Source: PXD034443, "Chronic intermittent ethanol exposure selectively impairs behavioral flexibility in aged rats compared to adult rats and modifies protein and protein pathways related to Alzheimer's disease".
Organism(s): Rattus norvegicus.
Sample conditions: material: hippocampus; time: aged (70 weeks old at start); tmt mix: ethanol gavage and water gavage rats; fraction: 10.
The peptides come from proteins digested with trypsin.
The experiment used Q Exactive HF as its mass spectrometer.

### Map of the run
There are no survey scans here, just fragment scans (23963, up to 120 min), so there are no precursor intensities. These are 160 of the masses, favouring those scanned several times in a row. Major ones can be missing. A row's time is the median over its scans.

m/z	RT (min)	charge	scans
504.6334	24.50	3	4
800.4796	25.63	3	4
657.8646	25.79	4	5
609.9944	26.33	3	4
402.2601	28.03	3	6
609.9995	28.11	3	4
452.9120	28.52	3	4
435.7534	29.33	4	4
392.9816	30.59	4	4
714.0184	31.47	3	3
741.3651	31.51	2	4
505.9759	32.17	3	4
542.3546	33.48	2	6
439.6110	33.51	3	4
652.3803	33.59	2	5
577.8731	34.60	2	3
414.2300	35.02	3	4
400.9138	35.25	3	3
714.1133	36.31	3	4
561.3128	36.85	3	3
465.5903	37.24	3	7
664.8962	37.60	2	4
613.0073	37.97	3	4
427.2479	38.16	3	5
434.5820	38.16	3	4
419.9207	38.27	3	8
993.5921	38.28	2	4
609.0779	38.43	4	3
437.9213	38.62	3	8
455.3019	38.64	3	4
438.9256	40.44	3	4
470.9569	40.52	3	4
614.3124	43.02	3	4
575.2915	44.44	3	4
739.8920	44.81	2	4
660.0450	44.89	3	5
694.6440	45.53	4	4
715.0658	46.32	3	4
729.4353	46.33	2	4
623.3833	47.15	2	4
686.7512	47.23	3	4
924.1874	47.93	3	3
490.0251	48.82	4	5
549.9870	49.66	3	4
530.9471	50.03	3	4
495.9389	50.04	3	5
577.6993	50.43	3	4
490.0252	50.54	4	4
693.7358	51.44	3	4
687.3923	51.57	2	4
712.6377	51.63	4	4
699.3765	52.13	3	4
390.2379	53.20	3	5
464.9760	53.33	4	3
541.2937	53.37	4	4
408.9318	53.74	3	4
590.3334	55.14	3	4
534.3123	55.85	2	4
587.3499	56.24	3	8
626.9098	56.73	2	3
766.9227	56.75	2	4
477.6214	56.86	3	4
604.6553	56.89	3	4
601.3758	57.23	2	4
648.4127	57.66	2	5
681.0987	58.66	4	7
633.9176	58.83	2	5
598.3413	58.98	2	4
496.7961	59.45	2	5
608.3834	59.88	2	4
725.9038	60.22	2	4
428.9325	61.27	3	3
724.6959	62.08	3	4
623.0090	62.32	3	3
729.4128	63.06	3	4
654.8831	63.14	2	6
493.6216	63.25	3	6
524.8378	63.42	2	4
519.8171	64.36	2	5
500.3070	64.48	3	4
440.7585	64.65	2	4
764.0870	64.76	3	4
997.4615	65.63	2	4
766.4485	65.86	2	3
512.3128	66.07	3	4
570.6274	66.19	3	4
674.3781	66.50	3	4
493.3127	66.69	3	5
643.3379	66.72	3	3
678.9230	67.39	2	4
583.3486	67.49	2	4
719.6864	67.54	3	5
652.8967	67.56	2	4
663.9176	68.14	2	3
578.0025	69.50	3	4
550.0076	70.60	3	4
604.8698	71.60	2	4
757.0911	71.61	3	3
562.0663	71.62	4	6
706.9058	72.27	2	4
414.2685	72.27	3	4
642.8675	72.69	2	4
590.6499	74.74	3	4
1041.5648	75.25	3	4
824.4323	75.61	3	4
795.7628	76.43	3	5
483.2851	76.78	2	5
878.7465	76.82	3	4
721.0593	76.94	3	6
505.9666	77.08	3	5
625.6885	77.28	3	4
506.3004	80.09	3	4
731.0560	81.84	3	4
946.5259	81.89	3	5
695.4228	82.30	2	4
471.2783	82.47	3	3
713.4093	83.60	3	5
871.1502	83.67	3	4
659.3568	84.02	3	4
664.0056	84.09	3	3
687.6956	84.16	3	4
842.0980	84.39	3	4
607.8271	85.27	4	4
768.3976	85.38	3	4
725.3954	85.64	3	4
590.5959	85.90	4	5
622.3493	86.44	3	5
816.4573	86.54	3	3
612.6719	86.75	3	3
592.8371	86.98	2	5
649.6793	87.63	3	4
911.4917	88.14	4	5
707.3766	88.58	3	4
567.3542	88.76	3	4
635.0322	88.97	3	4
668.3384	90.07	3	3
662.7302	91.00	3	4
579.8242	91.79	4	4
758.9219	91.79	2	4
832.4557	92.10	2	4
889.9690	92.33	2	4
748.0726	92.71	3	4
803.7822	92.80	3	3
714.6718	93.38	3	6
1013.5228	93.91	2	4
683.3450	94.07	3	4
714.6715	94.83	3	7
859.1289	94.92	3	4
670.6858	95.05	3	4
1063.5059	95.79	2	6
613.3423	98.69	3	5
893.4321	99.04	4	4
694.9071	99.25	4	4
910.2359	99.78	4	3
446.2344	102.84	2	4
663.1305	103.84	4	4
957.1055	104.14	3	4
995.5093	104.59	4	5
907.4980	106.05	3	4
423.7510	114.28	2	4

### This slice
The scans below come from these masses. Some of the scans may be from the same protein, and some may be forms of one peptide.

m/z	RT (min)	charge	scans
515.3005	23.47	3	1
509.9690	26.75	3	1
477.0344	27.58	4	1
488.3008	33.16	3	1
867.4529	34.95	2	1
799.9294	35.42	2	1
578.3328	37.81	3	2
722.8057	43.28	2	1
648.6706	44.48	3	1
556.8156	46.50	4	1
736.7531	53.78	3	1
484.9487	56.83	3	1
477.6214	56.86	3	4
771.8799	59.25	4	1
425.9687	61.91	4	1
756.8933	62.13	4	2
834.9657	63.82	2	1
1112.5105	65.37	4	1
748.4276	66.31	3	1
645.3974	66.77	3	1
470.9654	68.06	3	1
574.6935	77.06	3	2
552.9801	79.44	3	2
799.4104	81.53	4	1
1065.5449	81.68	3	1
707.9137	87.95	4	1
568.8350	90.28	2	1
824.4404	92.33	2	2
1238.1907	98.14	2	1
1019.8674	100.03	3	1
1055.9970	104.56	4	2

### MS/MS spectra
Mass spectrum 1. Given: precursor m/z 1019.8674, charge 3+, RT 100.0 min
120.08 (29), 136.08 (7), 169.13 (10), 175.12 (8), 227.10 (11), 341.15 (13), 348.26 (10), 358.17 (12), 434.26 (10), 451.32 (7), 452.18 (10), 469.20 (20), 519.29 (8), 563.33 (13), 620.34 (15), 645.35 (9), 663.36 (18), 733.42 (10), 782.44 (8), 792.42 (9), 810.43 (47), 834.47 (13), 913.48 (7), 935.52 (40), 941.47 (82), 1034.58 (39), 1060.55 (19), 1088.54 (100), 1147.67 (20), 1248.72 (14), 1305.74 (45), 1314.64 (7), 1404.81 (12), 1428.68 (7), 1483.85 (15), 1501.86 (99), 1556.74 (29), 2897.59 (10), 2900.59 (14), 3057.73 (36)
Leading candidate: [TMTpro]-EQTFMFPENQPVGTLVTTITGSSLR
Confidence: confident
Protein: FAT atypical cadherin 4 (Fat4, D3ZEH1)
Fragment annotation: 1088.54 -> b6, 1501.86 -> y15, 941.47 -> b5, 810.43 -> b4, 1305.74 -> y13, 935.52 -> y9, 1034.58 -> y10, 120.08 -> F immonium, 1556.74 -> b10, 469.20 -> internal PENQ, 1147.67 -> y11, 1060.55 -> a6, 663.36 -> b3, 620.34 -> y6, 1483.85 -> y15-H2O, 1248.72 -> y12, 834.47 -> y8, 341.15 -> internal PEN, 1404.81 -> y14, 227.10 -> internal PE, 434.26 -> b1, 733.42 -> y7, 645.35 -> b3-H2O, 792.42 -> b4-H2O, 782.44 -> a4, 175.12 -> y1, 519.29 -> y5, 913.48 -> a5, 1314.64 -> b8, 1428.68 -> b9

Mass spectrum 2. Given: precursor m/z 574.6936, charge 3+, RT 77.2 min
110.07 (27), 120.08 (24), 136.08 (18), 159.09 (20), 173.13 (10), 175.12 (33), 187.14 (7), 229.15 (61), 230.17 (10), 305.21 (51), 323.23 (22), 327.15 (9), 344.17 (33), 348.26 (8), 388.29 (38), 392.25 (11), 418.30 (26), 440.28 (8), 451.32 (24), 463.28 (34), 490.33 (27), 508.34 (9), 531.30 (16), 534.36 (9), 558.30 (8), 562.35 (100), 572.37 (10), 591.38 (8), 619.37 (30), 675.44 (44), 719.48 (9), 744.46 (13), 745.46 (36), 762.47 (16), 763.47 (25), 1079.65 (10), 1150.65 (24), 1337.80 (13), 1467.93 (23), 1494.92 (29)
Leading candidate: no confident match

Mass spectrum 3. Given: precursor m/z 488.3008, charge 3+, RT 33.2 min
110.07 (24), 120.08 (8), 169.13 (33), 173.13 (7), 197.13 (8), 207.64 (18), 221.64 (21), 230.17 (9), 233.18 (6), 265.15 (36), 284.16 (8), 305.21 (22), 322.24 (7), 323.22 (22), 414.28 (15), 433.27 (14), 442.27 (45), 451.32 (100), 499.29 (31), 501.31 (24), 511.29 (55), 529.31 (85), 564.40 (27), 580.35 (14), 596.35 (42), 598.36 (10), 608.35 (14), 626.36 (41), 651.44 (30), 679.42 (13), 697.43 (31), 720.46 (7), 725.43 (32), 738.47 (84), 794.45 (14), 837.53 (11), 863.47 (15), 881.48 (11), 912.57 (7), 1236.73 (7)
Leading candidate: [TMTpro]-HSPVSSIK[TMTpro]
Confidence: confident
Protein: Ankyrin 2 (Ank2, A0A0G2KAS9)
Fragment annotation: 451.32 -> y1, 529.31 -> b2, 738.47 -> y4, 511.29 -> b2-H2O, 442.27 -> b1, 626.36 -> b3, 265.15 -> b2²⁺, 169.13 -> internal PV-CO, 725.43 -> b4, 697.43 -> a4, 651.44 -> y3, 564.40 -> y2, 501.31 -> a2, 110.07 -> H immonium, 305.21 -> whole tag, 221.64 -> b1²⁺, 414.28 -> a1, 794.45 -> b5-H2O, 608.35 -> b3-H2O, 837.53 -> y5, 881.48 -> b6-H2O, 598.36 -> a3, 197.13 -> internal PV, 284.16 -> internal SPV, 720.46 -> y4-H2O

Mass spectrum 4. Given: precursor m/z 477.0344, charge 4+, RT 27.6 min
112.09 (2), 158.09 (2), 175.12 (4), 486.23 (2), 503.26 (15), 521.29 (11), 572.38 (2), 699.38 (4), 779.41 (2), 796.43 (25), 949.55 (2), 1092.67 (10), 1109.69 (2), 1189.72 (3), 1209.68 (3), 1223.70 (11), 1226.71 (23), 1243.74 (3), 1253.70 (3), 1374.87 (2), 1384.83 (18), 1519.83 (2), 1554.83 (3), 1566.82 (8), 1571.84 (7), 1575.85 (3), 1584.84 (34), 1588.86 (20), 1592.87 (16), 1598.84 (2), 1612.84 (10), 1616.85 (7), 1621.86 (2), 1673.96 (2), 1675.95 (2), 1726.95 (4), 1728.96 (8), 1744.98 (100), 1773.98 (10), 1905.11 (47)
Leading candidate: [TMTpro]-TDK[TMTpro]RPPVPSSGR
Confidence: confident
Protein: Ankyrin 2 (Ank2, A0A0G2KAS9)
Fragment annotation: 1905.11 -> p, 796.43 -> y8, 1384.83 -> y10, 503.26 -> y5, 521.29 -> b2, 1092.67 -> b4-NH3, 175.12 -> y1, 699.38 -> y7, 1189.72 -> b5-NH3, 1109.69 -> b4, 158.09 -> y1-NH3, 112.09 -> R-NH3 immonium, 779.41 -> y8-NH3, 486.23 -> y5-NH3

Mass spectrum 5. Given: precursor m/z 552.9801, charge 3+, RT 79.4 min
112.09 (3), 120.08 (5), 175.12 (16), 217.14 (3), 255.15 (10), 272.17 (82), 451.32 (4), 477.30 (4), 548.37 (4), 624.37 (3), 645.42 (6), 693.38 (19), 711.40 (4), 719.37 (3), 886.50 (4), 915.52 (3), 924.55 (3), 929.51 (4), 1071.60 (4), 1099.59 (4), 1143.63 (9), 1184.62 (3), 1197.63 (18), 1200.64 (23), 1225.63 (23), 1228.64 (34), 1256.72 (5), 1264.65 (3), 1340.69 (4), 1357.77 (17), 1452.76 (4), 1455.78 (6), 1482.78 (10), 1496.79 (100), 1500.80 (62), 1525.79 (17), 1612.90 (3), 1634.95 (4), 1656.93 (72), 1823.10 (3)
Leading candidate: no peptide assigned

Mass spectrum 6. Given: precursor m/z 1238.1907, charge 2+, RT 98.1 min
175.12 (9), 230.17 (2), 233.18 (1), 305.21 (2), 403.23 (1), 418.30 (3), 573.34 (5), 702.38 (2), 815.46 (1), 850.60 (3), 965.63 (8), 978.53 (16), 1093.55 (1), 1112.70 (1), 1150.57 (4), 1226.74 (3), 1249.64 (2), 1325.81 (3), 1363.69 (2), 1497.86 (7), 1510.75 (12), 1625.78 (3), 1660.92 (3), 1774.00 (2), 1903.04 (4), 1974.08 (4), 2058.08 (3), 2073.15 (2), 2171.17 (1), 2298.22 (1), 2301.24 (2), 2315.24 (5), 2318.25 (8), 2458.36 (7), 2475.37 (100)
Leading candidate: [TMTpro]-LK[TMTpro]DFNVGDYIEAVLDR
Confidence: confident
Protein: Glycogen phosphorylase, brain form (Pygb, P53534)
Fragment annotation: 2475.37 -> p, 978.53 -> y8, 1510.75 -> y13, 175.12 -> y1, 965.63 -> b3, 1497.86 -> b8, 573.34 -> y5, 1903.04 -> b11, 1974.08 -> b12, 1150.57 -> y10, 1226.74 -> b5, 2058.08 -> y15, 1660.92 -> b9, 1625.78 -> y14, 1325.81 -> b6, 418.30 -> b1, 850.60 -> b2, 1774.00 -> b10, 1363.69 -> y12, 1249.64 -> y11, 2301.24 -> b15, 305.21 -> whole tag, 702.38 -> y6, 2073.15 -> b13, 1112.70 -> b4, 815.46 -> y7, 403.23 -> y3, 1093.55 -> y9

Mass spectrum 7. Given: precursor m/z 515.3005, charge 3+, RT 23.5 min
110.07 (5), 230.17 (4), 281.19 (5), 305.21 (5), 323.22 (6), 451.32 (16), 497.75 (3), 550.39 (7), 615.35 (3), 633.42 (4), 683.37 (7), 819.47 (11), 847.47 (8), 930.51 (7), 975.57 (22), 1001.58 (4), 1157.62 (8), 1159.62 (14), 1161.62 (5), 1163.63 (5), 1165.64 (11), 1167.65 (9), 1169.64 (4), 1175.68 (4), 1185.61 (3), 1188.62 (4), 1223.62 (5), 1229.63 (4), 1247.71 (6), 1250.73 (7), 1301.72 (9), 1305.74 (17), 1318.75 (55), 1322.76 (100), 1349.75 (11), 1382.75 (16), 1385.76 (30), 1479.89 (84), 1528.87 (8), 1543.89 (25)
Leading candidate: [TMTpro]-RGNTNM[Oxidation]VK[TMTpro]
Confidence: probable
Protein: Ankyrin 2 (Ank2, A0A0G2KAS9)
Fragment annotation: 1543.89 -> p, 451.32 -> y1, 819.47 -> a5, 847.47 -> b5, 550.39 -> y2, 930.51 -> b6-CH4SO, 305.21 -> whole tag, 633.42 -> y3-CH4SO, 497.75 -> b6²⁺, 615.35 -> b3-NH3

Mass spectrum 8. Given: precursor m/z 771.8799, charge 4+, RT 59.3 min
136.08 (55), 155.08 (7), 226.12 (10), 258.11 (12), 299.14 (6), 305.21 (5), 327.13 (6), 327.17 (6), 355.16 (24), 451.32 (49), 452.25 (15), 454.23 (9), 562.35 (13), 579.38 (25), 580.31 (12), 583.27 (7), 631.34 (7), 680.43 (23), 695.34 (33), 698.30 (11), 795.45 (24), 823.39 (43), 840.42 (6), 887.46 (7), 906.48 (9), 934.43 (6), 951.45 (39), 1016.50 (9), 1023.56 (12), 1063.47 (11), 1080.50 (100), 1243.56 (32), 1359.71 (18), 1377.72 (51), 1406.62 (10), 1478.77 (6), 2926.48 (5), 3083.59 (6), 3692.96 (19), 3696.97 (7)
Leading candidate: [TMTpro]-M[Oxidation]QDQQEYYVTTPGAEVEDTQK[TMTpro]
Confidence: confident
Protein: Ankyrin 2 (Ank2, A0A0G2KAS9)
Fragment annotation: 1080.50 -> b6, 136.08 -> Y immonium, 1377.72 -> y10, 451.32 -> y1, 823.39 -> b4, 951.45 -> b5, 695.34 -> b3, 1243.56 -> b7, 579.38 -> y2, 355.16 -> internal PGAE, 795.45 -> y4, 680.43 -> y3, 1359.71 -> y10-H2O, 452.25 -> b1, 562.35 -> y2-NH3, 1023.56 -> y6, 258.11 -> internal QE, 580.31 -> b2, 1063.47 -> b6-NH3, 226.12 -> internal PGA, 1406.62 -> b8, 454.23 -> internal PGAEV, 906.48 -> y5-H2O, 1016.50 -> b6-CH4SO, 155.08 -> internal PG, 583.27 -> internal PGAEVE, 887.46 -> b5-CH4SO, 631.34 -> b3-CH4SO, 1478.77 -> y11, 327.17 -> internal TPGA, 327.13 -> internal YY, 299.14 -> internal YY-CO, 934.43 -> b5-NH3, 305.21 -> whole tag

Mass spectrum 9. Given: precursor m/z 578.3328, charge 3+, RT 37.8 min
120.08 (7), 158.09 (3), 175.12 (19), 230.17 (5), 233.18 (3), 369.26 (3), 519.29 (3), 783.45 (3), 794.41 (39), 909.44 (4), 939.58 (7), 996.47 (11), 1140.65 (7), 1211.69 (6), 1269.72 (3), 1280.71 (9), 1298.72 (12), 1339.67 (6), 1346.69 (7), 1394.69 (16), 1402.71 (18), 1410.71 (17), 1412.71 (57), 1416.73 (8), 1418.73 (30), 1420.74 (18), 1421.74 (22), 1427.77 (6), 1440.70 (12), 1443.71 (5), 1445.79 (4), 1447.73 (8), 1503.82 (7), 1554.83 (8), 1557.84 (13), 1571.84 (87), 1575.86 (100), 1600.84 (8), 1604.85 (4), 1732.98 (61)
Leading candidate: [TMTpro]-K[TMTpro]SDSNASFLR
Confidence: confident
Protein: Ankyrin 2 (Ank2, A0A0G2KAS9)
Fragment annotation: 1732.98 -> p, 794.41 -> y7, 175.12 -> y1, 1298.72 -> b7, 996.47 -> y9, 1280.71 -> b7-H2O, 939.58 -> b3, 120.08 -> F immonium, 1140.65 -> b5, 1427.77 -> b8-H2O, 1211.69 -> b6, 1445.79 -> b8, 909.44 -> y8, 158.09 -> y1-NH3, 369.26 -> b1²⁺

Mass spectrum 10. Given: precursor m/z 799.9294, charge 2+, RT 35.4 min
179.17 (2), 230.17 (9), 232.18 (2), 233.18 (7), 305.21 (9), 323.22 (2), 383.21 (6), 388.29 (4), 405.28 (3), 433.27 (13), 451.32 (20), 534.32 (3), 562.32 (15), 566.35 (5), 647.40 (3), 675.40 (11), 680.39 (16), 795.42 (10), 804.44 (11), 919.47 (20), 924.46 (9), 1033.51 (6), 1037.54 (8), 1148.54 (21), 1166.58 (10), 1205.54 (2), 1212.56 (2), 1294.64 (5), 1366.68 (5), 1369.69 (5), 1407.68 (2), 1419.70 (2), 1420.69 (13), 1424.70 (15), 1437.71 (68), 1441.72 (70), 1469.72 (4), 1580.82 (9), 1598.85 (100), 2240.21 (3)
Leading candidate: [TMTpro]-QELEDNDK[TMTpro]
Confidence: confident
Protein: Ankyrin 2 (Ank2, A0A0G2KAS9)
Fragment annotation: 1598.85 -> p, 1148.54 -> b7, 919.47 -> b5, 451.32 -> y1, 680.39 -> y3, 562.32 -> b2, 433.27 -> b1, 675.40 -> b3, 804.44 -> b4, 795.42 -> y4, 1166.58 -> y7, 305.21 -> whole tag, 924.46 -> y5, 1037.54 -> y6, 1033.51 -> b6, 566.35 -> y2, 405.28 -> a1, 534.32 -> a2, 647.40 -> a3

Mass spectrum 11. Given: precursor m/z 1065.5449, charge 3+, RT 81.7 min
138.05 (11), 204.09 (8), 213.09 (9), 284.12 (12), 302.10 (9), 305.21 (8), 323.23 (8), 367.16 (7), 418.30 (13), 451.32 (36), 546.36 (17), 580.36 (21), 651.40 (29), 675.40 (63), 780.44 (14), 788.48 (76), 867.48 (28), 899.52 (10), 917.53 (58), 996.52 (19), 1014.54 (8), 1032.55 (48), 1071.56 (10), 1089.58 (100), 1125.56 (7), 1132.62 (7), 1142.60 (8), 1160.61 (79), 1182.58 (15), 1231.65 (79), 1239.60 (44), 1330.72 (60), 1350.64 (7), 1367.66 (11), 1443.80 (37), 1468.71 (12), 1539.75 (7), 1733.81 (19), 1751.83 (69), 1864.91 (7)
Leading candidate: [TMTpro]-LGAELEDGAAVLPDATQGGEESEAEK[TMTpro]
Confidence: confident
Protein: RCG51505, isoform CRA_a (Palm3, A6IYB5)
Fragment annotation: 1089.58 -> b8, 1160.61 -> b9, 1231.65 -> b10, 788.48 -> b5, 1751.83 -> y14, 675.40 -> b4, 1330.72 -> b11, 917.53 -> b6, 1032.55 -> b7, 1239.60 -> y9, 1443.80 -> b12, 451.32 -> y1, 651.40 -> y3, 867.48 -> y5, 580.36 -> y2, 1733.81 -> y14-H2O, 996.52 -> y6, 546.36 -> b3, 1182.58 -> y8, 780.44 -> y4, 418.30 -> b1, 284.12 -> internal PDA, 1468.71 -> y11, 1367.66 -> y10, 899.52 -> b6-H2O, 1071.56 -> b8-H2O, 213.09 -> internal PD, 302.10 -> internal EDG, 1014.54 -> b7-H2O, 1142.60 -> b9-H2O, 305.21 -> whole tag, 1132.62 -> a9, 1864.91 -> y15, 1125.56 -> y7, 1350.64 -> y10-NH3, 1539.75 -> y12

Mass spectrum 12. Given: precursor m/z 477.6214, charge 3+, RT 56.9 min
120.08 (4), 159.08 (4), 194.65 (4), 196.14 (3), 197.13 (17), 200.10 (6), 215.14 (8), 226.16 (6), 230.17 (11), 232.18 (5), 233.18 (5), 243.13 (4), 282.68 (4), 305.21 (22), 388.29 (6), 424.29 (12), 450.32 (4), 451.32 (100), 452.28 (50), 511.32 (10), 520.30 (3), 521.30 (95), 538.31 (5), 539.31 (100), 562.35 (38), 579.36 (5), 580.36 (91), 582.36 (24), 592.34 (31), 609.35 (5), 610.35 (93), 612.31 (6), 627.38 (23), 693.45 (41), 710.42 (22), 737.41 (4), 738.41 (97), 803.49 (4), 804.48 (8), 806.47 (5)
Leading candidate: [TMTpro]-FSAQLEK[TMTpro]
Confidence: confident
Protein: Glycogen phosphorylase, brain form (Pygb, P53534)
Fragment annotation: 539.31 -> b2, 451.32 -> y1, 738.41 -> b4, 521.30 -> b2-H2O, 610.35 -> b3, 580.36 -> y2, 452.28 -> b1, 693.45 -> y3, 562.35 -> y2-H2O, 592.34 -> b3-H2O, 582.36 -> a3, 305.21 -> whole tag, 710.42 -> a4, 424.29 -> a1, 511.32 -> a2, 804.48 -> y4-NH3, 215.14 -> internal LE-CO, 226.16 -> y1²⁺, 200.10 -> internal AQ, 803.49 -> y4-H2O, 120.08 -> F immonium, 243.13 -> internal LE, 159.08 -> internal SA

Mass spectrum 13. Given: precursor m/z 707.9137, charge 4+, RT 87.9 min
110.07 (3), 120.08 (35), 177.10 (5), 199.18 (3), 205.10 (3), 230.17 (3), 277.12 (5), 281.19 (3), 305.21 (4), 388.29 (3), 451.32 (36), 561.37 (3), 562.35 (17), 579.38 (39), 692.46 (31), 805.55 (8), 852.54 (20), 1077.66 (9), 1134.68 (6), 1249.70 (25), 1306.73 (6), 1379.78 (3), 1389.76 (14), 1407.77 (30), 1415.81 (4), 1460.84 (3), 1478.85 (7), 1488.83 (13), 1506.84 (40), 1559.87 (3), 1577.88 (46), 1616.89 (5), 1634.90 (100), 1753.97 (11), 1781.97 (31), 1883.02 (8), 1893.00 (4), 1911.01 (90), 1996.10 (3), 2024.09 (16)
Leading candidate: [TMTpro]-K[TMTpro]DPQGN[Deamidated]GTVAGFELLLQK[TMTpro]
Confidence: confident
Protein: Growth arrest-specific protein 7 (Gas7, O55148)
Fragment annotation: 1634.90 -> b11, 1911.01 -> b13, 1577.88 -> b10, 1506.84 -> b9, 579.38 -> y2, 451.32 -> y1, 120.08 -> F immonium, 1781.97 -> b12, 692.46 -> y3, 1407.77 -> b8, 1249.70 -> b6, 852.54 -> b2, 562.35 -> y2-NH3, 2024.09 -> b14, 1389.76 -> b8-H2O, 1488.83 -> b9-H2O, 1753.97 -> a12, 1077.66 -> b4, 1883.02 -> a13, 805.55 -> y4, 1478.85 -> a9, 1134.68 -> b5, 1306.73 -> b7, 177.10 -> internal GF-CO, 277.12 -> internal FE, 1616.89 -> b11-H2O, 305.21 -> whole tag, 1893.00 -> b13-H2O, 561.37 -> y2-H2O, 1559.87 -> b10-H2O, 1379.78 -> a8, 205.10 -> internal GF, 1996.10 -> a14

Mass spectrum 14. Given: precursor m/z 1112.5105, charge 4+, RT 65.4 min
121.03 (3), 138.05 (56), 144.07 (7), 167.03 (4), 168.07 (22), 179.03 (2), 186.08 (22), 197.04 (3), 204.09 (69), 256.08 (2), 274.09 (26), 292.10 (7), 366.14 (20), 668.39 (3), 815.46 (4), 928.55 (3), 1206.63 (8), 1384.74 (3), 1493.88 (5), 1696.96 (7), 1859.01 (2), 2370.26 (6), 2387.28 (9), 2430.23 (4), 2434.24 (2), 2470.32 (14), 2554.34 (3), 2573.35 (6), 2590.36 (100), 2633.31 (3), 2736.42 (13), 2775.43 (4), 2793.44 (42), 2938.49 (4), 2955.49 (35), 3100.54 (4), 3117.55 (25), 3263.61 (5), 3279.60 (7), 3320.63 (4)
Leading candidate: [TMTpro]-SYIFIYDGNK[TMTpro]N[Glycan:HexNAc4Hex5Fuc1NeuAc1]STTR
Confidence: probable
Protein: Leukocyte surface antigen CD47 (Cd47, P97829)
Fragment annotation: 2590.36 -> Y1, 204.09 -> oxonium HexNAc, 138.05 -> oxonium HexNAc fragment, 2793.44 -> Y2, 2955.49 -> Y3, 274.09 -> oxonium NeuAc-H2O, 3117.55 -> Y4, 168.07 -> oxonium HexNAc-2H2O, 186.08 -> oxonium HexNAc-H2O, 366.14 -> oxonium HexHexNAc, 2736.42 -> Y1+Fuc, 2387.28 -> Y0, 1206.63 -> b7, 292.10 -> oxonium NeuAc, 144.07 -> oxonium HexNAc fragment, 3279.60 -> Y5, 815.46 -> b4, 668.39 -> b3, 928.55 -> b5

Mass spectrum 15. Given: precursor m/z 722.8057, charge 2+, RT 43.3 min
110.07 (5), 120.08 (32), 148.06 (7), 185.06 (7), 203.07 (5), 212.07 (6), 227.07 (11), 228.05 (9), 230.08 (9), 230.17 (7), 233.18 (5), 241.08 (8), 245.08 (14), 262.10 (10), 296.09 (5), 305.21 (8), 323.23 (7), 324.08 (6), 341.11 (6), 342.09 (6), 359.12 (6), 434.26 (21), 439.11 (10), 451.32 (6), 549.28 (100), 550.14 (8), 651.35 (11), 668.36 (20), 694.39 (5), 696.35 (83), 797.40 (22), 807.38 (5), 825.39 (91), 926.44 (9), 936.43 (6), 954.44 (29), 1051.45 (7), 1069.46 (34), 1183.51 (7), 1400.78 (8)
Leading candidate: [TMTpro]-EDFEEDNNE
Confidence: confident
Protein: Ankyrin 2 (Ank2, A0A0G2KAS9)
Fragment annotation: 549.28 -> b2, 825.39 -> b4, 696.35 -> b3, 1069.46 -> b6, 120.08 -> F immonium, 954.44 -> b5, 797.40 -> a4, 434.26 -> b1, 668.36 -> a3, 245.08 -> y2-NH3, 262.10 -> y2, 230.08 -> internal DN, 926.44 -> a5, 305.21 -> whole tag, 1183.51 -> b7, 1051.45 -> b6-H2O, 148.06 -> y1, 936.43 -> b5-H2O, 359.12 -> y3-NH3, 807.38 -> b4-H2O

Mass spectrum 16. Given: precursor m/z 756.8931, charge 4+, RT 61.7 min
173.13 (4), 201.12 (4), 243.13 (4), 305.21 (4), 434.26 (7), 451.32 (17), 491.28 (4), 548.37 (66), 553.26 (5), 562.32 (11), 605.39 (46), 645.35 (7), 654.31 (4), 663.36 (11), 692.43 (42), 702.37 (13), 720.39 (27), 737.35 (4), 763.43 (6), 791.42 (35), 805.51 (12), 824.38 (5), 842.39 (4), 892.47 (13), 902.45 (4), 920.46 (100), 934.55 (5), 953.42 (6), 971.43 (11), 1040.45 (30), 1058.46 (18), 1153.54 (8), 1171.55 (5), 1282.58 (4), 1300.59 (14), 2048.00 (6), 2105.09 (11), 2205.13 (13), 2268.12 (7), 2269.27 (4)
Leading candidate: [TMTpro]-EGATGAEPPQTETTSESLELSGPK[TMTpro]
Confidence: confident
Protein: Ankyrin 2 (Ank2, A0A0G2KAS9)
Fragment annotation: 920.46 -> b7, 548.37 -> y2, 605.39 -> y3, 692.43 -> y4, 791.42 -> b6, 720.39 -> b5, 451.32 -> y1, 702.37 -> b5-H2O, 892.47 -> a7, 805.51 -> y5, 562.32 -> b3, 663.36 -> b4, 2105.09 -> y17, 645.35 -> b4-H2O, 434.26 -> b1, 763.43 -> a6, 553.26 -> internal PPQTE, 934.55 -> y6, 654.31 -> internal PPQTET, 243.13 -> internal LE, 491.28 -> b2, 201.12 -> internal SL, 305.21 -> whole tag, 902.45 -> b7-H2O, 173.13 -> internal SL-CO

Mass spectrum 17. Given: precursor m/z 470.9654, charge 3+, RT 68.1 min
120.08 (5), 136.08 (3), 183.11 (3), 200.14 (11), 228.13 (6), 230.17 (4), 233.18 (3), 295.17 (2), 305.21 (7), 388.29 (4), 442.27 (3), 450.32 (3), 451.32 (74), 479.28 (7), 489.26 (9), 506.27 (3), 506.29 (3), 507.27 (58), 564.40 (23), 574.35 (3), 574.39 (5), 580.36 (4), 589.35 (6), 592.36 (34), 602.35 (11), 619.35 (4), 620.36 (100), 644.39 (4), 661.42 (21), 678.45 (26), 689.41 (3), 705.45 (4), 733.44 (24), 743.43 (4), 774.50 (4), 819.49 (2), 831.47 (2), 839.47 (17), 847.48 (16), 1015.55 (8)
Leading candidate: [TMTpro]-DSLINLK[TMTpro]
Confidence: confident
Protein: CDGSH iron-sulfur domain-containing protein 2 (Cisd2, A0ABK0LB68)
Fragment annotation: 620.36 -> b3, 451.32 -> y1, 507.27 -> b2, 592.36 -> a3, 678.45 -> y3, 733.44 -> b4, 564.40 -> y2, 661.42 -> y3-NH3, 847.48 -> b5, 200.14 -> internal IN-CO, 602.35 -> b3-H2O, 489.26 -> b2-H2O, 479.28 -> a2, 305.21 -> whole tag, 228.13 -> internal IN, 705.45 -> a4, 774.50 -> y4-NH3, 819.49 -> a5

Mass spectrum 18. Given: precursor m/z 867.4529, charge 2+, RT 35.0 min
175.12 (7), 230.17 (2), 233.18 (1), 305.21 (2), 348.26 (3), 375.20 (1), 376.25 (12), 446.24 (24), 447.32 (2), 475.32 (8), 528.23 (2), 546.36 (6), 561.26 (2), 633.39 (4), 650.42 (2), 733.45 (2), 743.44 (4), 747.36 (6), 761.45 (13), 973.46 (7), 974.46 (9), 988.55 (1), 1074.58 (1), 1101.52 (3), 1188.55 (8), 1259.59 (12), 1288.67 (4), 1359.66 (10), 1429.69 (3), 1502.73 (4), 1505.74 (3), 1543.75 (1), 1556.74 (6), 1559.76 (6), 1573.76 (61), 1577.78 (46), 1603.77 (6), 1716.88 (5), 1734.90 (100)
Leading candidate: [TMTpro]-AVASQPESVDAAER
Confidence: confident
Protein: 4'-phosphopantetheine phosphatase (Pank4, Q923S8)
Fragment annotation: 446.24 -> y4, 761.45 -> b5, 1259.59 -> y12, 376.25 -> b1, 475.32 -> b2, 1188.55 -> y11, 175.12 -> y1, 973.46 -> y9, 546.36 -> b3, 747.36 -> y7, 1288.67 -> b10, 633.39 -> b4, 743.44 -> b5-H2O, 348.26 -> a1, 1101.52 -> y10, 305.21 -> whole tag, 733.45 -> a5, 528.23 -> internal PESVD, 561.26 -> y5, 447.32 -> a2, 1074.58 -> b8, 375.20 -> y3

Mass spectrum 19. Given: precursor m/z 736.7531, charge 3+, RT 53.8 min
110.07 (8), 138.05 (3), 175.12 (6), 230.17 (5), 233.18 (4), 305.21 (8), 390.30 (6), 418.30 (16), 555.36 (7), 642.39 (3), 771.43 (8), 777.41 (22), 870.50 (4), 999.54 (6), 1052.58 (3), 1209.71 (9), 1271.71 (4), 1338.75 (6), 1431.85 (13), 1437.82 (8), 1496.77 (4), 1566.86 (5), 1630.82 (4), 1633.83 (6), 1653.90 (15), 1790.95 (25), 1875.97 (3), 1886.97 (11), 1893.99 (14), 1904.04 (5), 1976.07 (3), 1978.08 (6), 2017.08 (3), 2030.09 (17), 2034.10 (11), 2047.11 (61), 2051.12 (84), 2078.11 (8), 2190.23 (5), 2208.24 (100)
Leading candidate: [TMTpro]-LHSEVEK[TMTpro]PLMNFR
Confidence: confident
Protein: Growth arrest-specific protein 7 (Gas7, O55148)
Fragment annotation: 2208.24 -> p, 1790.95 -> y12, 777.41 -> y6, 418.30 -> b1, 1653.90 -> y11, 1431.85 -> b7, 1209.71 -> y7, 771.43 -> b4, 110.07 -> H immonium, 305.21 -> whole tag, 1437.82 -> y9, 555.36 -> b2, 1338.75 -> y8, 175.12 -> y1, 999.54 -> b6, 390.30 -> a1, 1566.86 -> y10, 870.50 -> b5, 642.39 -> b3

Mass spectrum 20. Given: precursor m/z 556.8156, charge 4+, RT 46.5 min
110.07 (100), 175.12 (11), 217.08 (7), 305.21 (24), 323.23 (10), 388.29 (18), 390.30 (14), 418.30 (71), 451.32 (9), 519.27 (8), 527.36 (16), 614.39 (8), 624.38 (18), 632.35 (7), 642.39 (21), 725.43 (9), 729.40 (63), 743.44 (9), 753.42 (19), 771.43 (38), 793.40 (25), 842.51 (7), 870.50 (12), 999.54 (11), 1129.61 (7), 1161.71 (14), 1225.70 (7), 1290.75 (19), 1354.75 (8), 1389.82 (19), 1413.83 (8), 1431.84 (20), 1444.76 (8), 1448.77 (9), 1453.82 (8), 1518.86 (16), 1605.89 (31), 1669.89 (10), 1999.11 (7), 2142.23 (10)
Relative to scan 19, the neutral mass is about 16.00 Da heavier. Recurring here: scan 19's b1, b3, b4, b5, b6, b7 and y1. Moved by the same mass: that scan's y6 to 793.40, y7 to 1225.70, y8 to 1354.75, y9 to 1453.82, y11 to 1669.89.
Leading candidate: [TMTpro]-LHSEVEK[TMTpro]PLM[Oxidation]NFR
Confidence: confident
Protein: Growth arrest-specific protein 7 (Gas7, O55148)
Fragment annotation: 110.07 -> H immonium, 418.30 -> b1, 729.40 -> y6-CH4SO, 771.43 -> b4, 1605.89 -> y11-CH4SO, 793.40 -> y6, 305.21 -> whole tag, 642.39 -> b3, 1431.84 -> b7, 1389.82 -> y9-CH4SO, 1290.75 -> y8-CH4SO, 753.42 -> b4-H2O, 624.38 -> b3-H2O, 527.36 -> a2, 1518.86 -> y10-CH4SO, 390.30 -> a1, 1161.71 -> y7-CH4SO, 870.50 -> b5, 999.54 -> b6, 175.12 -> y1, 1669.89 -> y11, 743.44 -> a4, 1413.83 -> b7-H2O, 1354.75 -> y8, 519.27 -> y4-CH4SO, 1453.82 -> y9, 614.39 -> a3, 217.08 -> internal SE, 1225.70 -> y7, 632.35 -> y5-CH4SO, 842.51 -> a5

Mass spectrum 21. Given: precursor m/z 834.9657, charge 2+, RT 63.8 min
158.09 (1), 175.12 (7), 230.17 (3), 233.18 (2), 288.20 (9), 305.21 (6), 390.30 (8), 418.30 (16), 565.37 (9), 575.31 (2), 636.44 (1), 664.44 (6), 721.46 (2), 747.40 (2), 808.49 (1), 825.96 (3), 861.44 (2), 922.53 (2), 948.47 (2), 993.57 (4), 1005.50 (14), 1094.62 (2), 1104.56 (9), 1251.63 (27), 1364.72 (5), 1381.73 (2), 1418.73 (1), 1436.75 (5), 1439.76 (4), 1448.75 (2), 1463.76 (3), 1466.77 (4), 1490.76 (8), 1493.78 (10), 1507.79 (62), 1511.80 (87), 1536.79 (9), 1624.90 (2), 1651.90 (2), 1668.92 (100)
Leading candidate: [TMTpro]-IFVGSNATGTELR
Confidence: confident
Protein: Synaptotagmin-2 (Syt2, P29101)
Fragment annotation: 1668.92 -> p, 1251.63 -> y12, 418.30 -> b1, 1005.50 -> y10, 288.20 -> y2, 565.37 -> b2, 1104.56 -> y11, 390.30 -> a1, 175.12 -> y1, 305.21 -> whole tag, 664.44 -> b3, 993.57 -> b7, 825.96 -> p-H2O²⁺, 948.47 -> y9, 922.53 -> b6, 721.46 -> b4, 1381.73 -> b11, 575.31 -> y5, 747.40 -> y7, 861.44 -> y8, 1094.62 -> b8, 158.09 -> y1-NH3, 636.44 -> a3, 808.49 -> b5

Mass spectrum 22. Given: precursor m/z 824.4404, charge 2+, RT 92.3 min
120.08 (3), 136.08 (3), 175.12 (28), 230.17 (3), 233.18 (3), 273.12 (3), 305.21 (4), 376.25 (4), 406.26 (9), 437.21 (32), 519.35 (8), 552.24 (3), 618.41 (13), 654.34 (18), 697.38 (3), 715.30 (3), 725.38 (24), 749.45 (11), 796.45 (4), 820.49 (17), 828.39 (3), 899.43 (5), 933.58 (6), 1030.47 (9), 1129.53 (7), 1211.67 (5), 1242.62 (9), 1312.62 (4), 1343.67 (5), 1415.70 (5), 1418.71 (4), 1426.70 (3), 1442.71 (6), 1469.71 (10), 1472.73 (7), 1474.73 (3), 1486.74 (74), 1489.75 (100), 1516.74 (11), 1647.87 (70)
Leading candidate: [TMTpro]-TLVMAIYDFDR
Confidence: confident
Protein: Synaptotagmin-2 (Syt2, P29101)
Fragment annotation: 1647.87 -> p, 437.21 -> y3, 175.12 -> y1, 820.49 -> b5, 618.41 -> b3, 749.45 -> b4, 1242.62 -> y10, 1030.47 -> y8, 406.26 -> b1, 519.35 -> b2, 1129.53 -> y9, 933.58 -> b6, 899.43 -> y7, 1211.67 -> b8, 305.21 -> whole tag, 120.08 -> F immonium, 136.08 -> Y immonium, 715.30 -> y5, 552.24 -> y4, 273.12 -> y2-NH3, 828.39 -> y6

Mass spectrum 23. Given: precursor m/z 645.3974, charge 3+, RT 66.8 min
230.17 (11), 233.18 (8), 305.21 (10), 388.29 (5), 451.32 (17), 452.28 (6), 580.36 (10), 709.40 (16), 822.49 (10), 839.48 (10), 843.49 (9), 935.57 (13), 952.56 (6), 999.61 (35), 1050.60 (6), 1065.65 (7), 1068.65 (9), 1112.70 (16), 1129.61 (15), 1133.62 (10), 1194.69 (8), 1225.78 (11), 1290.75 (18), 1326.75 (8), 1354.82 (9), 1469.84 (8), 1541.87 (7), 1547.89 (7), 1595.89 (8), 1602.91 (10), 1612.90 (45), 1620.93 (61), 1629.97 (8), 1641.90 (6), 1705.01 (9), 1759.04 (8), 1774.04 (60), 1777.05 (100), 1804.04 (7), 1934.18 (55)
Leading candidate: [TMTpro]-FK[TMTpro]DLIEEK[TMTpro]
Confidence: confident
Protein: 4'-phosphopantetheine phosphatase (Pank4, Q923S8)
Fragment annotation: 1934.18 -> p, 999.61 -> b3, 451.32 -> y1, 709.40 -> y3, 1112.70 -> b4, 935.57 -> y5, 1225.78 -> b5, 822.49 -> y4, 580.36 -> y2, 305.21 -> whole tag, 1354.82 -> b6, 1050.60 -> y6, 452.28 -> b1

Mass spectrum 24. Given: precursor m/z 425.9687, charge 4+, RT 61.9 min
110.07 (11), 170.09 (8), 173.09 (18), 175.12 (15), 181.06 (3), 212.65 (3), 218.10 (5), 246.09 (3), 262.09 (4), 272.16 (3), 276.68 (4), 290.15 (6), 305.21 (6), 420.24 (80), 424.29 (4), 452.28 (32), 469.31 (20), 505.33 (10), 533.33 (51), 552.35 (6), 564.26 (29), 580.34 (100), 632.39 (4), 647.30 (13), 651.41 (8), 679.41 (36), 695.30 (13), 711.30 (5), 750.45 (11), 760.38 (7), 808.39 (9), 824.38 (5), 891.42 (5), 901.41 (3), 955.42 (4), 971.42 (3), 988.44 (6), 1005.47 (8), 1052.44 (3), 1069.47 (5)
Leading candidate: [TMTpro]-DIVNMLM[Oxidation]HHDR
Confidence: likely
Next best: [TMTpro]-DIVNM[Oxidation]LMHHDR (unlikely)
Protein: a variant or close relative of Glycogen phosphorylase, brain form (Pygb, P53534)
Fragment annotation for the leading candidate: 420.24 -> b1, 533.33 -> b2, 564.26 -> y4, 175.12 -> y1, 647.30 -> y5-CH4SO, 110.07 -> H immonium, 505.33 -> a2, 1005.47 -> y8-CH4SO, 760.38 -> y6-CH4SO, 305.21 -> whole tag, 290.15 -> y2, 1069.47 -> y8, 711.30 -> y5, 891.42 -> y7-CH4SO, 218.10 -> internal NM-CO, 824.38 -> y6, 955.42 -> y7, 632.39 -> b3, 246.09 -> internal NM, 1052.44 -> y8-NH3

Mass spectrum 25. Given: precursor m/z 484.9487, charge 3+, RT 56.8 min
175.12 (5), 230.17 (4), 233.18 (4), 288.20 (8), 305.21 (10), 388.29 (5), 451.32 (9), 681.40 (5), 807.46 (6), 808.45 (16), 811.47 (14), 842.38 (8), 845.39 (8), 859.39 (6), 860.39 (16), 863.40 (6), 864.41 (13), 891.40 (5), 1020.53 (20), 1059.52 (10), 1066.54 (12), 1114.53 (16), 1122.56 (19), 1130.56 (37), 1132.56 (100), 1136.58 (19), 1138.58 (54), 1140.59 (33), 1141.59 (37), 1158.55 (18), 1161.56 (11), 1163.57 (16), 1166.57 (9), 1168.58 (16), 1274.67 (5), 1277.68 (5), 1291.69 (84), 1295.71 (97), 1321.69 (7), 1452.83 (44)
Leading candidate: none found

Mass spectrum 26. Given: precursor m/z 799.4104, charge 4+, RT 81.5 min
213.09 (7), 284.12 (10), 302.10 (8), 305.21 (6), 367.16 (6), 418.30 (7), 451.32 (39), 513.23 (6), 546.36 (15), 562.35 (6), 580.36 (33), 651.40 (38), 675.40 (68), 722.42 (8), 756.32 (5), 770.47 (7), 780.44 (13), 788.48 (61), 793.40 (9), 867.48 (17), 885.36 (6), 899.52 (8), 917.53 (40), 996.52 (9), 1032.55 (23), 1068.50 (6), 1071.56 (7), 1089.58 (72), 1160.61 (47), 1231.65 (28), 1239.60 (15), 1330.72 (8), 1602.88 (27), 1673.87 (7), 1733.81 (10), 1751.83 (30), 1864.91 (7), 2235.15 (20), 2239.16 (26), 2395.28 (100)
Same neutral mass as scan 11, at another charge and at about the same time. The peaks in common include that scan's y2, y3, y4, y5, y6, y9, y14 and y15.
Leading candidate: [TMTpro]-LGAELEDGAAVLPDATQGGEESEAEK[TMTpro]
Confidence: confident
Protein: RCG51505, isoform CRA_a (Palm3, A6IYB5)
Fragment annotation: 1089.58 -> b8, 675.40 -> b4, 788.48 -> b5, 1160.61 -> b9, 917.53 -> b6, 451.32 -> y1, 651.40 -> y3, 580.36 -> y2, 1751.83 -> y14, 1231.65 -> b10, 1032.55 -> b7, 867.48 -> y5, 546.36 -> b3, 1239.60 -> y9, 780.44 -> y4, 1733.81 -> y14-H2O, 284.12 -> internal PDA, 996.52 -> y6, 1330.72 -> b11, 302.10 -> internal EDG, 899.52 -> b6-H2O, 1864.91 -> y15, 770.47 -> b5-H2O, 1071.56 -> b8-H2O, 418.30 -> b1, 213.09 -> internal PD, 513.23 -> internal PDATQ, 562.35 -> y2-H2O, 305.21 -> whole tag

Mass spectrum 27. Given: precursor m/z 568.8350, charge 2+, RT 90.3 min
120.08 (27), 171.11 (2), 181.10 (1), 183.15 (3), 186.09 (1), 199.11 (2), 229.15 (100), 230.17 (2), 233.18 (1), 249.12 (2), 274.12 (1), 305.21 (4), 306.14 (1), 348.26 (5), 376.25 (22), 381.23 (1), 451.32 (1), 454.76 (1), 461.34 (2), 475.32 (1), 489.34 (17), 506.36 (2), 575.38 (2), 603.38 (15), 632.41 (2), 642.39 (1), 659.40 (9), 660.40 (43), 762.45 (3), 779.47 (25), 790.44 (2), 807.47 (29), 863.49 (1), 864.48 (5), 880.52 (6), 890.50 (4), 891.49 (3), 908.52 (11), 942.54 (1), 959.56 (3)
Leading candidate: [TMTpro]-ALNGFTPL
Confidence: confident
Protein: Ankyrin 2 (Ank2, A0A0G2KAS9)
Fragment annotation: 229.15 -> y2, 660.40 -> b4, 807.47 -> b5, 120.08 -> F immonium, 779.47 -> a5, 376.25 -> b1, 489.34 -> b2, 603.38 -> b3, 908.52 -> b6, 880.52 -> a6, 348.26 -> a1, 890.50 -> b6-H2O, 305.21 -> whole tag, 891.49 -> b6-NH3, 199.11 -> internal TP, 171.11 -> internal TP-CO, 461.34 -> a2, 790.44 -> b5-NH3, 632.41 -> a4, 575.38 -> a3, 249.12 -> internal FT, 642.39 -> b4-H2O, 306.14 -> internal GFT, 181.10 -> internal TP-H2O

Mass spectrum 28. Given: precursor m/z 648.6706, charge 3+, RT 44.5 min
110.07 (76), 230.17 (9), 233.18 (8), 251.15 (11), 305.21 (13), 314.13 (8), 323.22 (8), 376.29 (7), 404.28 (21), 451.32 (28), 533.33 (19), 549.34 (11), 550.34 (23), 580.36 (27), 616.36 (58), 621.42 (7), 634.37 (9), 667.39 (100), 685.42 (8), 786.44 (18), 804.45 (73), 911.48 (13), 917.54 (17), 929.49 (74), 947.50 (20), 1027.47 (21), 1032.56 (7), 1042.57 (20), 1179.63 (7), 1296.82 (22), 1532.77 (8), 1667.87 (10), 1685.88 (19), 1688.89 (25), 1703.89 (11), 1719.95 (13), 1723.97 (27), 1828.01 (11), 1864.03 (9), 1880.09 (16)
Leading candidate: [TMTpro]-VET[Phospho]PTDIHSEK[TMTpro]
Confidence: possible
Next best: [TMTpro]-VETPT[Phospho]DIHSEK[TMTpro] (possible)
Protein: Ankyrin 2 (Ank2, A0A0G2KAS9)
Fragment annotation for the leading candidate: 667.39 -> y3, 110.07 -> H immonium, 929.49 -> b6-H3PO4, 804.45 -> y4, 616.36 -> b3-H3PO4, 451.32 -> y1, 580.36 -> y2, 404.28 -> b1, 1027.47 -> b6, 1042.57 -> b7-H3PO4, 533.33 -> b2, 786.44 -> y4-H2O, 917.54 -> y5, 305.21 -> whole tag, 251.15 -> internal IH, 314.13 -> internal PTD, 1032.56 -> y6, 376.29 -> a1, 1179.63 -> b8-H3PO4

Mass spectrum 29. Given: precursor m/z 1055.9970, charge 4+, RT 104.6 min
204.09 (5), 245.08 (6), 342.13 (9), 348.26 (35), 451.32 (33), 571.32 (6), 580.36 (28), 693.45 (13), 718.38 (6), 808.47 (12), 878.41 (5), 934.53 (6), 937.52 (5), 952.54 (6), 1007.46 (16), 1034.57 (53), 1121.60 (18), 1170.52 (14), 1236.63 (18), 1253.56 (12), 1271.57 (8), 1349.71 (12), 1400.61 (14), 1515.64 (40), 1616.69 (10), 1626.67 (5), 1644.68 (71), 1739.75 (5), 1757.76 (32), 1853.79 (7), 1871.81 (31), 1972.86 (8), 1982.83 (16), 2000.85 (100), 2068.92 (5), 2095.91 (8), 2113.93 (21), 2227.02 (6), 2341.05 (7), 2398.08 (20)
Leading candidate: [TMTpro]-EHFC[Carbamidomethyl]EYTEDELNEILNGMDEVLDSPEDLEK[TMTpro]
Confidence: confident
Protein: Ankyrin 2 (Ank2, A0A0G2KAS9)
Fragment annotation: 2000.85 -> b13, 1644.68 -> b10, 1034.57 -> y6, 1515.64 -> b9, 451.32 -> y1, 1757.76 -> b11, 1871.81 -> b12, 580.36 -> y2, 2113.93 -> b14, 2398.08 -> b17, 1121.60 -> y7, 1236.63 -> y8, 1982.83 -> b13-H2O, 1007.46 -> b5, 1170.52 -> b6, 1400.61 -> b8, 693.45 -> y3, 808.47 -> y4, 1349.71 -> y9, 1253.56 -> b7-H2O, 1616.69 -> a10, 342.13 -> internal PED, 1972.86 -> a13, 2095.91 -> b14-H2O, 1271.57 -> b7, 1853.79 -> b12-H2O, 2341.05 -> b16, 571.32 -> b2, 245.08 -> internal ED, 2227.02 -> b15, 718.38 -> b3, 1626.67 -> b10-H2O, 878.41 -> b4, 937.52 -> y5, 1739.75 -> b11-H2O

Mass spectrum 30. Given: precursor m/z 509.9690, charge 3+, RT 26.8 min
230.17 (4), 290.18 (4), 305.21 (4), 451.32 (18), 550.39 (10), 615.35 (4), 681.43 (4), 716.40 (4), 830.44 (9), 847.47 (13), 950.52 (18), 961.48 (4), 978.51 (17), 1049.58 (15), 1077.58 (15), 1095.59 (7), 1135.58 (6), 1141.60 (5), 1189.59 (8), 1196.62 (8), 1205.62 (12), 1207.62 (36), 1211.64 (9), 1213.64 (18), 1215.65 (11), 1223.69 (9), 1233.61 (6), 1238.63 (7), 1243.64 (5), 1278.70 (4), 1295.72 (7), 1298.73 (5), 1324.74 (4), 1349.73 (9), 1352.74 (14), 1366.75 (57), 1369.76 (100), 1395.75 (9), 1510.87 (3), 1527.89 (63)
Against scan 7, this peptide measures about 15.99 Da lighter. Recurring here: that scan's b5, y1 and y2.
Leading candidate: [TMTpro]-RGNTNMVK[TMTpro]
Confidence: probable
Protein: Ankyrin 2 (Ank2, A0A0G2KAS9)
Fragment annotation: 1527.89 -> p, 950.52 -> a6, 451.32 -> y1, 978.51 -> b6, 1077.58 -> b7, 1049.58 -> a7, 847.47 -> b5, 550.39 -> y2, 830.44 -> b5-NH3, 681.43 -> y3, 615.35 -> b3-NH3, 961.48 -> b6-NH3, 716.40 -> b4-NH3, 305.21 -> whole tag

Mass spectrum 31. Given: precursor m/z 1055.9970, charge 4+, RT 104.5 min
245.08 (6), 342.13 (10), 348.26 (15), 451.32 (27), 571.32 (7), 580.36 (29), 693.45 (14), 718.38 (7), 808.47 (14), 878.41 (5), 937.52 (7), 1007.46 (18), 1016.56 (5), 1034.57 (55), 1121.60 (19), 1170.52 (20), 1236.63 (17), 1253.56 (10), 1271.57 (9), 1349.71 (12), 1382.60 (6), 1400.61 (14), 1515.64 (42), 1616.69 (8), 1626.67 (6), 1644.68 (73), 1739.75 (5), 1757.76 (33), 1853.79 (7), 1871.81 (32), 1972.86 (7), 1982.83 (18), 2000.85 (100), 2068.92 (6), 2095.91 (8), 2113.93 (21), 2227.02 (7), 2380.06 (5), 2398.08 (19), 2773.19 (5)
The same precursor as scan 29 and at about the same time. The peaks in common include scan 29's y2, y3, y4, y5, y6, y7, y8 and y9.
Leading candidate: [TMTpro]-EHFC[Carbamidomethyl]EYTEDELNEILNGMDEVLDSPEDLEK[TMTpro]
Confidence: confident
Protein: Ankyrin 2 (Ank2, A0A0G2KAS9)
Fragment annotation: 2000.85 -> b13, 1644.68 -> b10, 1034.57 -> y6, 1515.64 -> b9, 1757.76 -> b11, 1871.81 -> b12, 580.36 -> y2, 451.32 -> y1, 2113.93 -> b14, 1170.52 -> b6, 1121.60 -> y7, 2398.08 -> b17, 1007.46 -> b5, 1982.83 -> b13-H2O, 1236.63 -> y8, 808.47 -> y4, 1400.61 -> b8, 693.45 -> y3, 1349.71 -> y9, 1253.56 -> b7-H2O, 342.13 -> internal PED, 1271.57 -> b7, 2095.91 -> b14-H2O, 1616.69 -> a10, 1972.86 -> a13, 718.38 -> b3, 571.32 -> b2, 2227.02 -> b15, 937.52 -> y5, 1853.79 -> b12-H2O, 1626.67 -> b10-H2O, 245.08 -> internal ED, 1382.60 -> b8-H2O, 878.41 -> b4, 2380.06 -> b17-H2O, 1739.75 -> b11-H2O, 2773.19 -> b20, 1016.56 -> y6-H2O

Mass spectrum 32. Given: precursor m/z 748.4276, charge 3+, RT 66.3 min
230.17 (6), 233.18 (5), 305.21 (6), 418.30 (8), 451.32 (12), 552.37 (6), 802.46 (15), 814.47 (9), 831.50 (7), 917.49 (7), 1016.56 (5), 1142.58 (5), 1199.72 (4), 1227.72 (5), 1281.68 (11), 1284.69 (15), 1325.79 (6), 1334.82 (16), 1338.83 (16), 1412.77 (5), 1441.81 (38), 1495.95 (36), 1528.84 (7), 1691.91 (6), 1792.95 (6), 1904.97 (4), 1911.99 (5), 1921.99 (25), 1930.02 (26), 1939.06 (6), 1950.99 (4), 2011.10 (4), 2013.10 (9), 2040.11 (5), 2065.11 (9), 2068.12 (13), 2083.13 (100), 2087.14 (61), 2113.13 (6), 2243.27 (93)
Leading candidate: [TMTpro]-LQERPWLVDSYTK[TMTpro]
Confidence: confident
Protein: 4'-phosphopantetheine phosphatase (Pank4, Q923S8)
Fragment annotation: 2243.27 -> p, 1441.81 -> b9, 802.46 -> y4, 451.32 -> y1, 814.47 -> b4-NH3, 418.30 -> b1, 831.50 -> b4, 1528.84 -> b10, 917.49 -> y5, 552.37 -> y2, 1691.91 -> b11, 305.21 -> whole tag, 1792.95 -> b12, 1412.77 -> y9, 1016.56 -> y6, 1227.72 -> b7, 1199.72 -> a7

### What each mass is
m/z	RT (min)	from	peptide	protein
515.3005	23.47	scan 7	[TMTpro]-RGNTNM[Oxidation]VK[TMTpro]	Ank2
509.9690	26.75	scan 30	[TMTpro]-RGNTNMVK[TMTpro]	Ank2
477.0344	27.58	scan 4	[TMTpro]-TDK[TMTpro]RPPVPSSGR	Ank2
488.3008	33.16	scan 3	[TMTpro]-HSPVSSIK[TMTpro]	Ank2
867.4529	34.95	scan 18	[TMTpro]-AVASQPESVDAAER	Pank4
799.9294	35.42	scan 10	[TMTpro]-QELEDNDK[TMTpro]	Ank2
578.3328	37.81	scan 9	[TMTpro]-K[TMTpro]SDSNASFLR	Ank2
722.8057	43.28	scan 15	[TMTpro]-EDFEEDNNE	Ank2
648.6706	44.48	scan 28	[TMTpro]-VET[Phospho]PTDIHSEK[TMTpro] (site uncertain)	Ank2
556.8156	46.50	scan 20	[TMTpro]-LHSEVEK[TMTpro]PLM[Oxidation]NFR	Gas7
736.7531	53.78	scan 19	[TMTpro]-LHSEVEK[TMTpro]PLMNFR	Gas7
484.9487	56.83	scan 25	unassigned	-
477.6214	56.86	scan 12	[TMTpro]-FSAQLEK[TMTpro]	Pygb
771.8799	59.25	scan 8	[TMTpro]-M[Oxidation]QDQQEYYVTTPGAEVEDTQK[TMTpro]	Ank2
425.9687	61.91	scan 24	[TMTpro]-DIVNMLM[Oxidation]HHDR (site uncertain)	a variant or close relative of Pygb
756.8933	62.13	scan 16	[TMTpro]-EGATGAEPPQTETTSESLELSGPK[TMTpro]	Ank2
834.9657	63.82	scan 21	[TMTpro]-IFVGSNATGTELR	Syt2
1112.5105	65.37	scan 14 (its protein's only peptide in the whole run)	[TMTpro]-SYIFIYDGNK[TMTpro]N[Glycan:HexNAc4Hex5Fuc1NeuAc1]STTR	Cd47 (rests on one peptide)
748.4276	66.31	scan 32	[TMTpro]-LQERPWLVDSYTK[TMTpro]	Pank4
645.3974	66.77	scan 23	[TMTpro]-FK[TMTpro]DLIEEK[TMTpro]	Pank4
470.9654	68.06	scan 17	[TMTpro]-DSLINLK[TMTpro]	Cisd2
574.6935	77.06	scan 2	unassigned	-
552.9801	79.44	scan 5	unassigned	-
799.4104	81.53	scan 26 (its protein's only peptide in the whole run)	[TMTpro]-LGAELEDGAAVLPDATQGGEESEAEK[TMTpro]	Palm3 (rests on one peptide)
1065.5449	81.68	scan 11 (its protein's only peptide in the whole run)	[TMTpro]-LGAELEDGAAVLPDATQGGEESEAEK[TMTpro]	Palm3 (rests on one peptide)
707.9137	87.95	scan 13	[TMTpro]-K[TMTpro]DPQGN[Deamidated]GTVAGFELLLQK[TMTpro]	Gas7
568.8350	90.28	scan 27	[TMTpro]-ALNGFTPL	Ank2
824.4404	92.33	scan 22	[TMTpro]-TLVMAIYDFDR	Syt2
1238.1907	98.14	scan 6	[TMTpro]-LK[TMTpro]DFNVGDYIEAVLDR	Pygb
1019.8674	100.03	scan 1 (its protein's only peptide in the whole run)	[TMTpro]-EQTFMFPENQPVGTLVTTITGSSLR	Fat4 (rests on one peptide)
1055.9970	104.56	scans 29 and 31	[TMTpro]-EHFC[Carbamidomethyl]EYTEDELNEILNGMDEVLDSPEDLEK[TMTpro]	Ank2

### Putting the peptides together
- Scans 3, 4, 7, 8, 9, 10, 15, 16, 27, 28, 29, 30 and 31: 11 peptides of Ankyrin 2 (Ank2, A0A0G2KAS9). These scans cover residues 43-52, 291-298, 410-417, 1122-1151, 1898-1905, 1918-1929, 2159-2166, 2284-2294, 3160-3183, 3762-3782 and 4005-4013 of its 4013 residues.
- Scans 6, 12 and 24: 3 peptides of Glycogen phosphorylase, brain form (Pygb, P53534) or of its close relatives.
- Scans 13, 19 and 20: 2 peptides of Growth arrest-specific protein 7 (Gas7, O55148). These scans cover residues 154-171 and 241-253 of its 422 residues.
- Scans 18, 23 and 32: 3 peptides of 4'-phosphopantetheine phosphatase (Pank4, Q923S8). These scans cover residues 130-137, 463-476 and 593-605 of its 773 residues.
- Scans 21 and 22: 2 peptides of Synaptotagmin-2 (Syt2, P29101). These scans cover residues 224-234 and 377-389 of its 422 residues.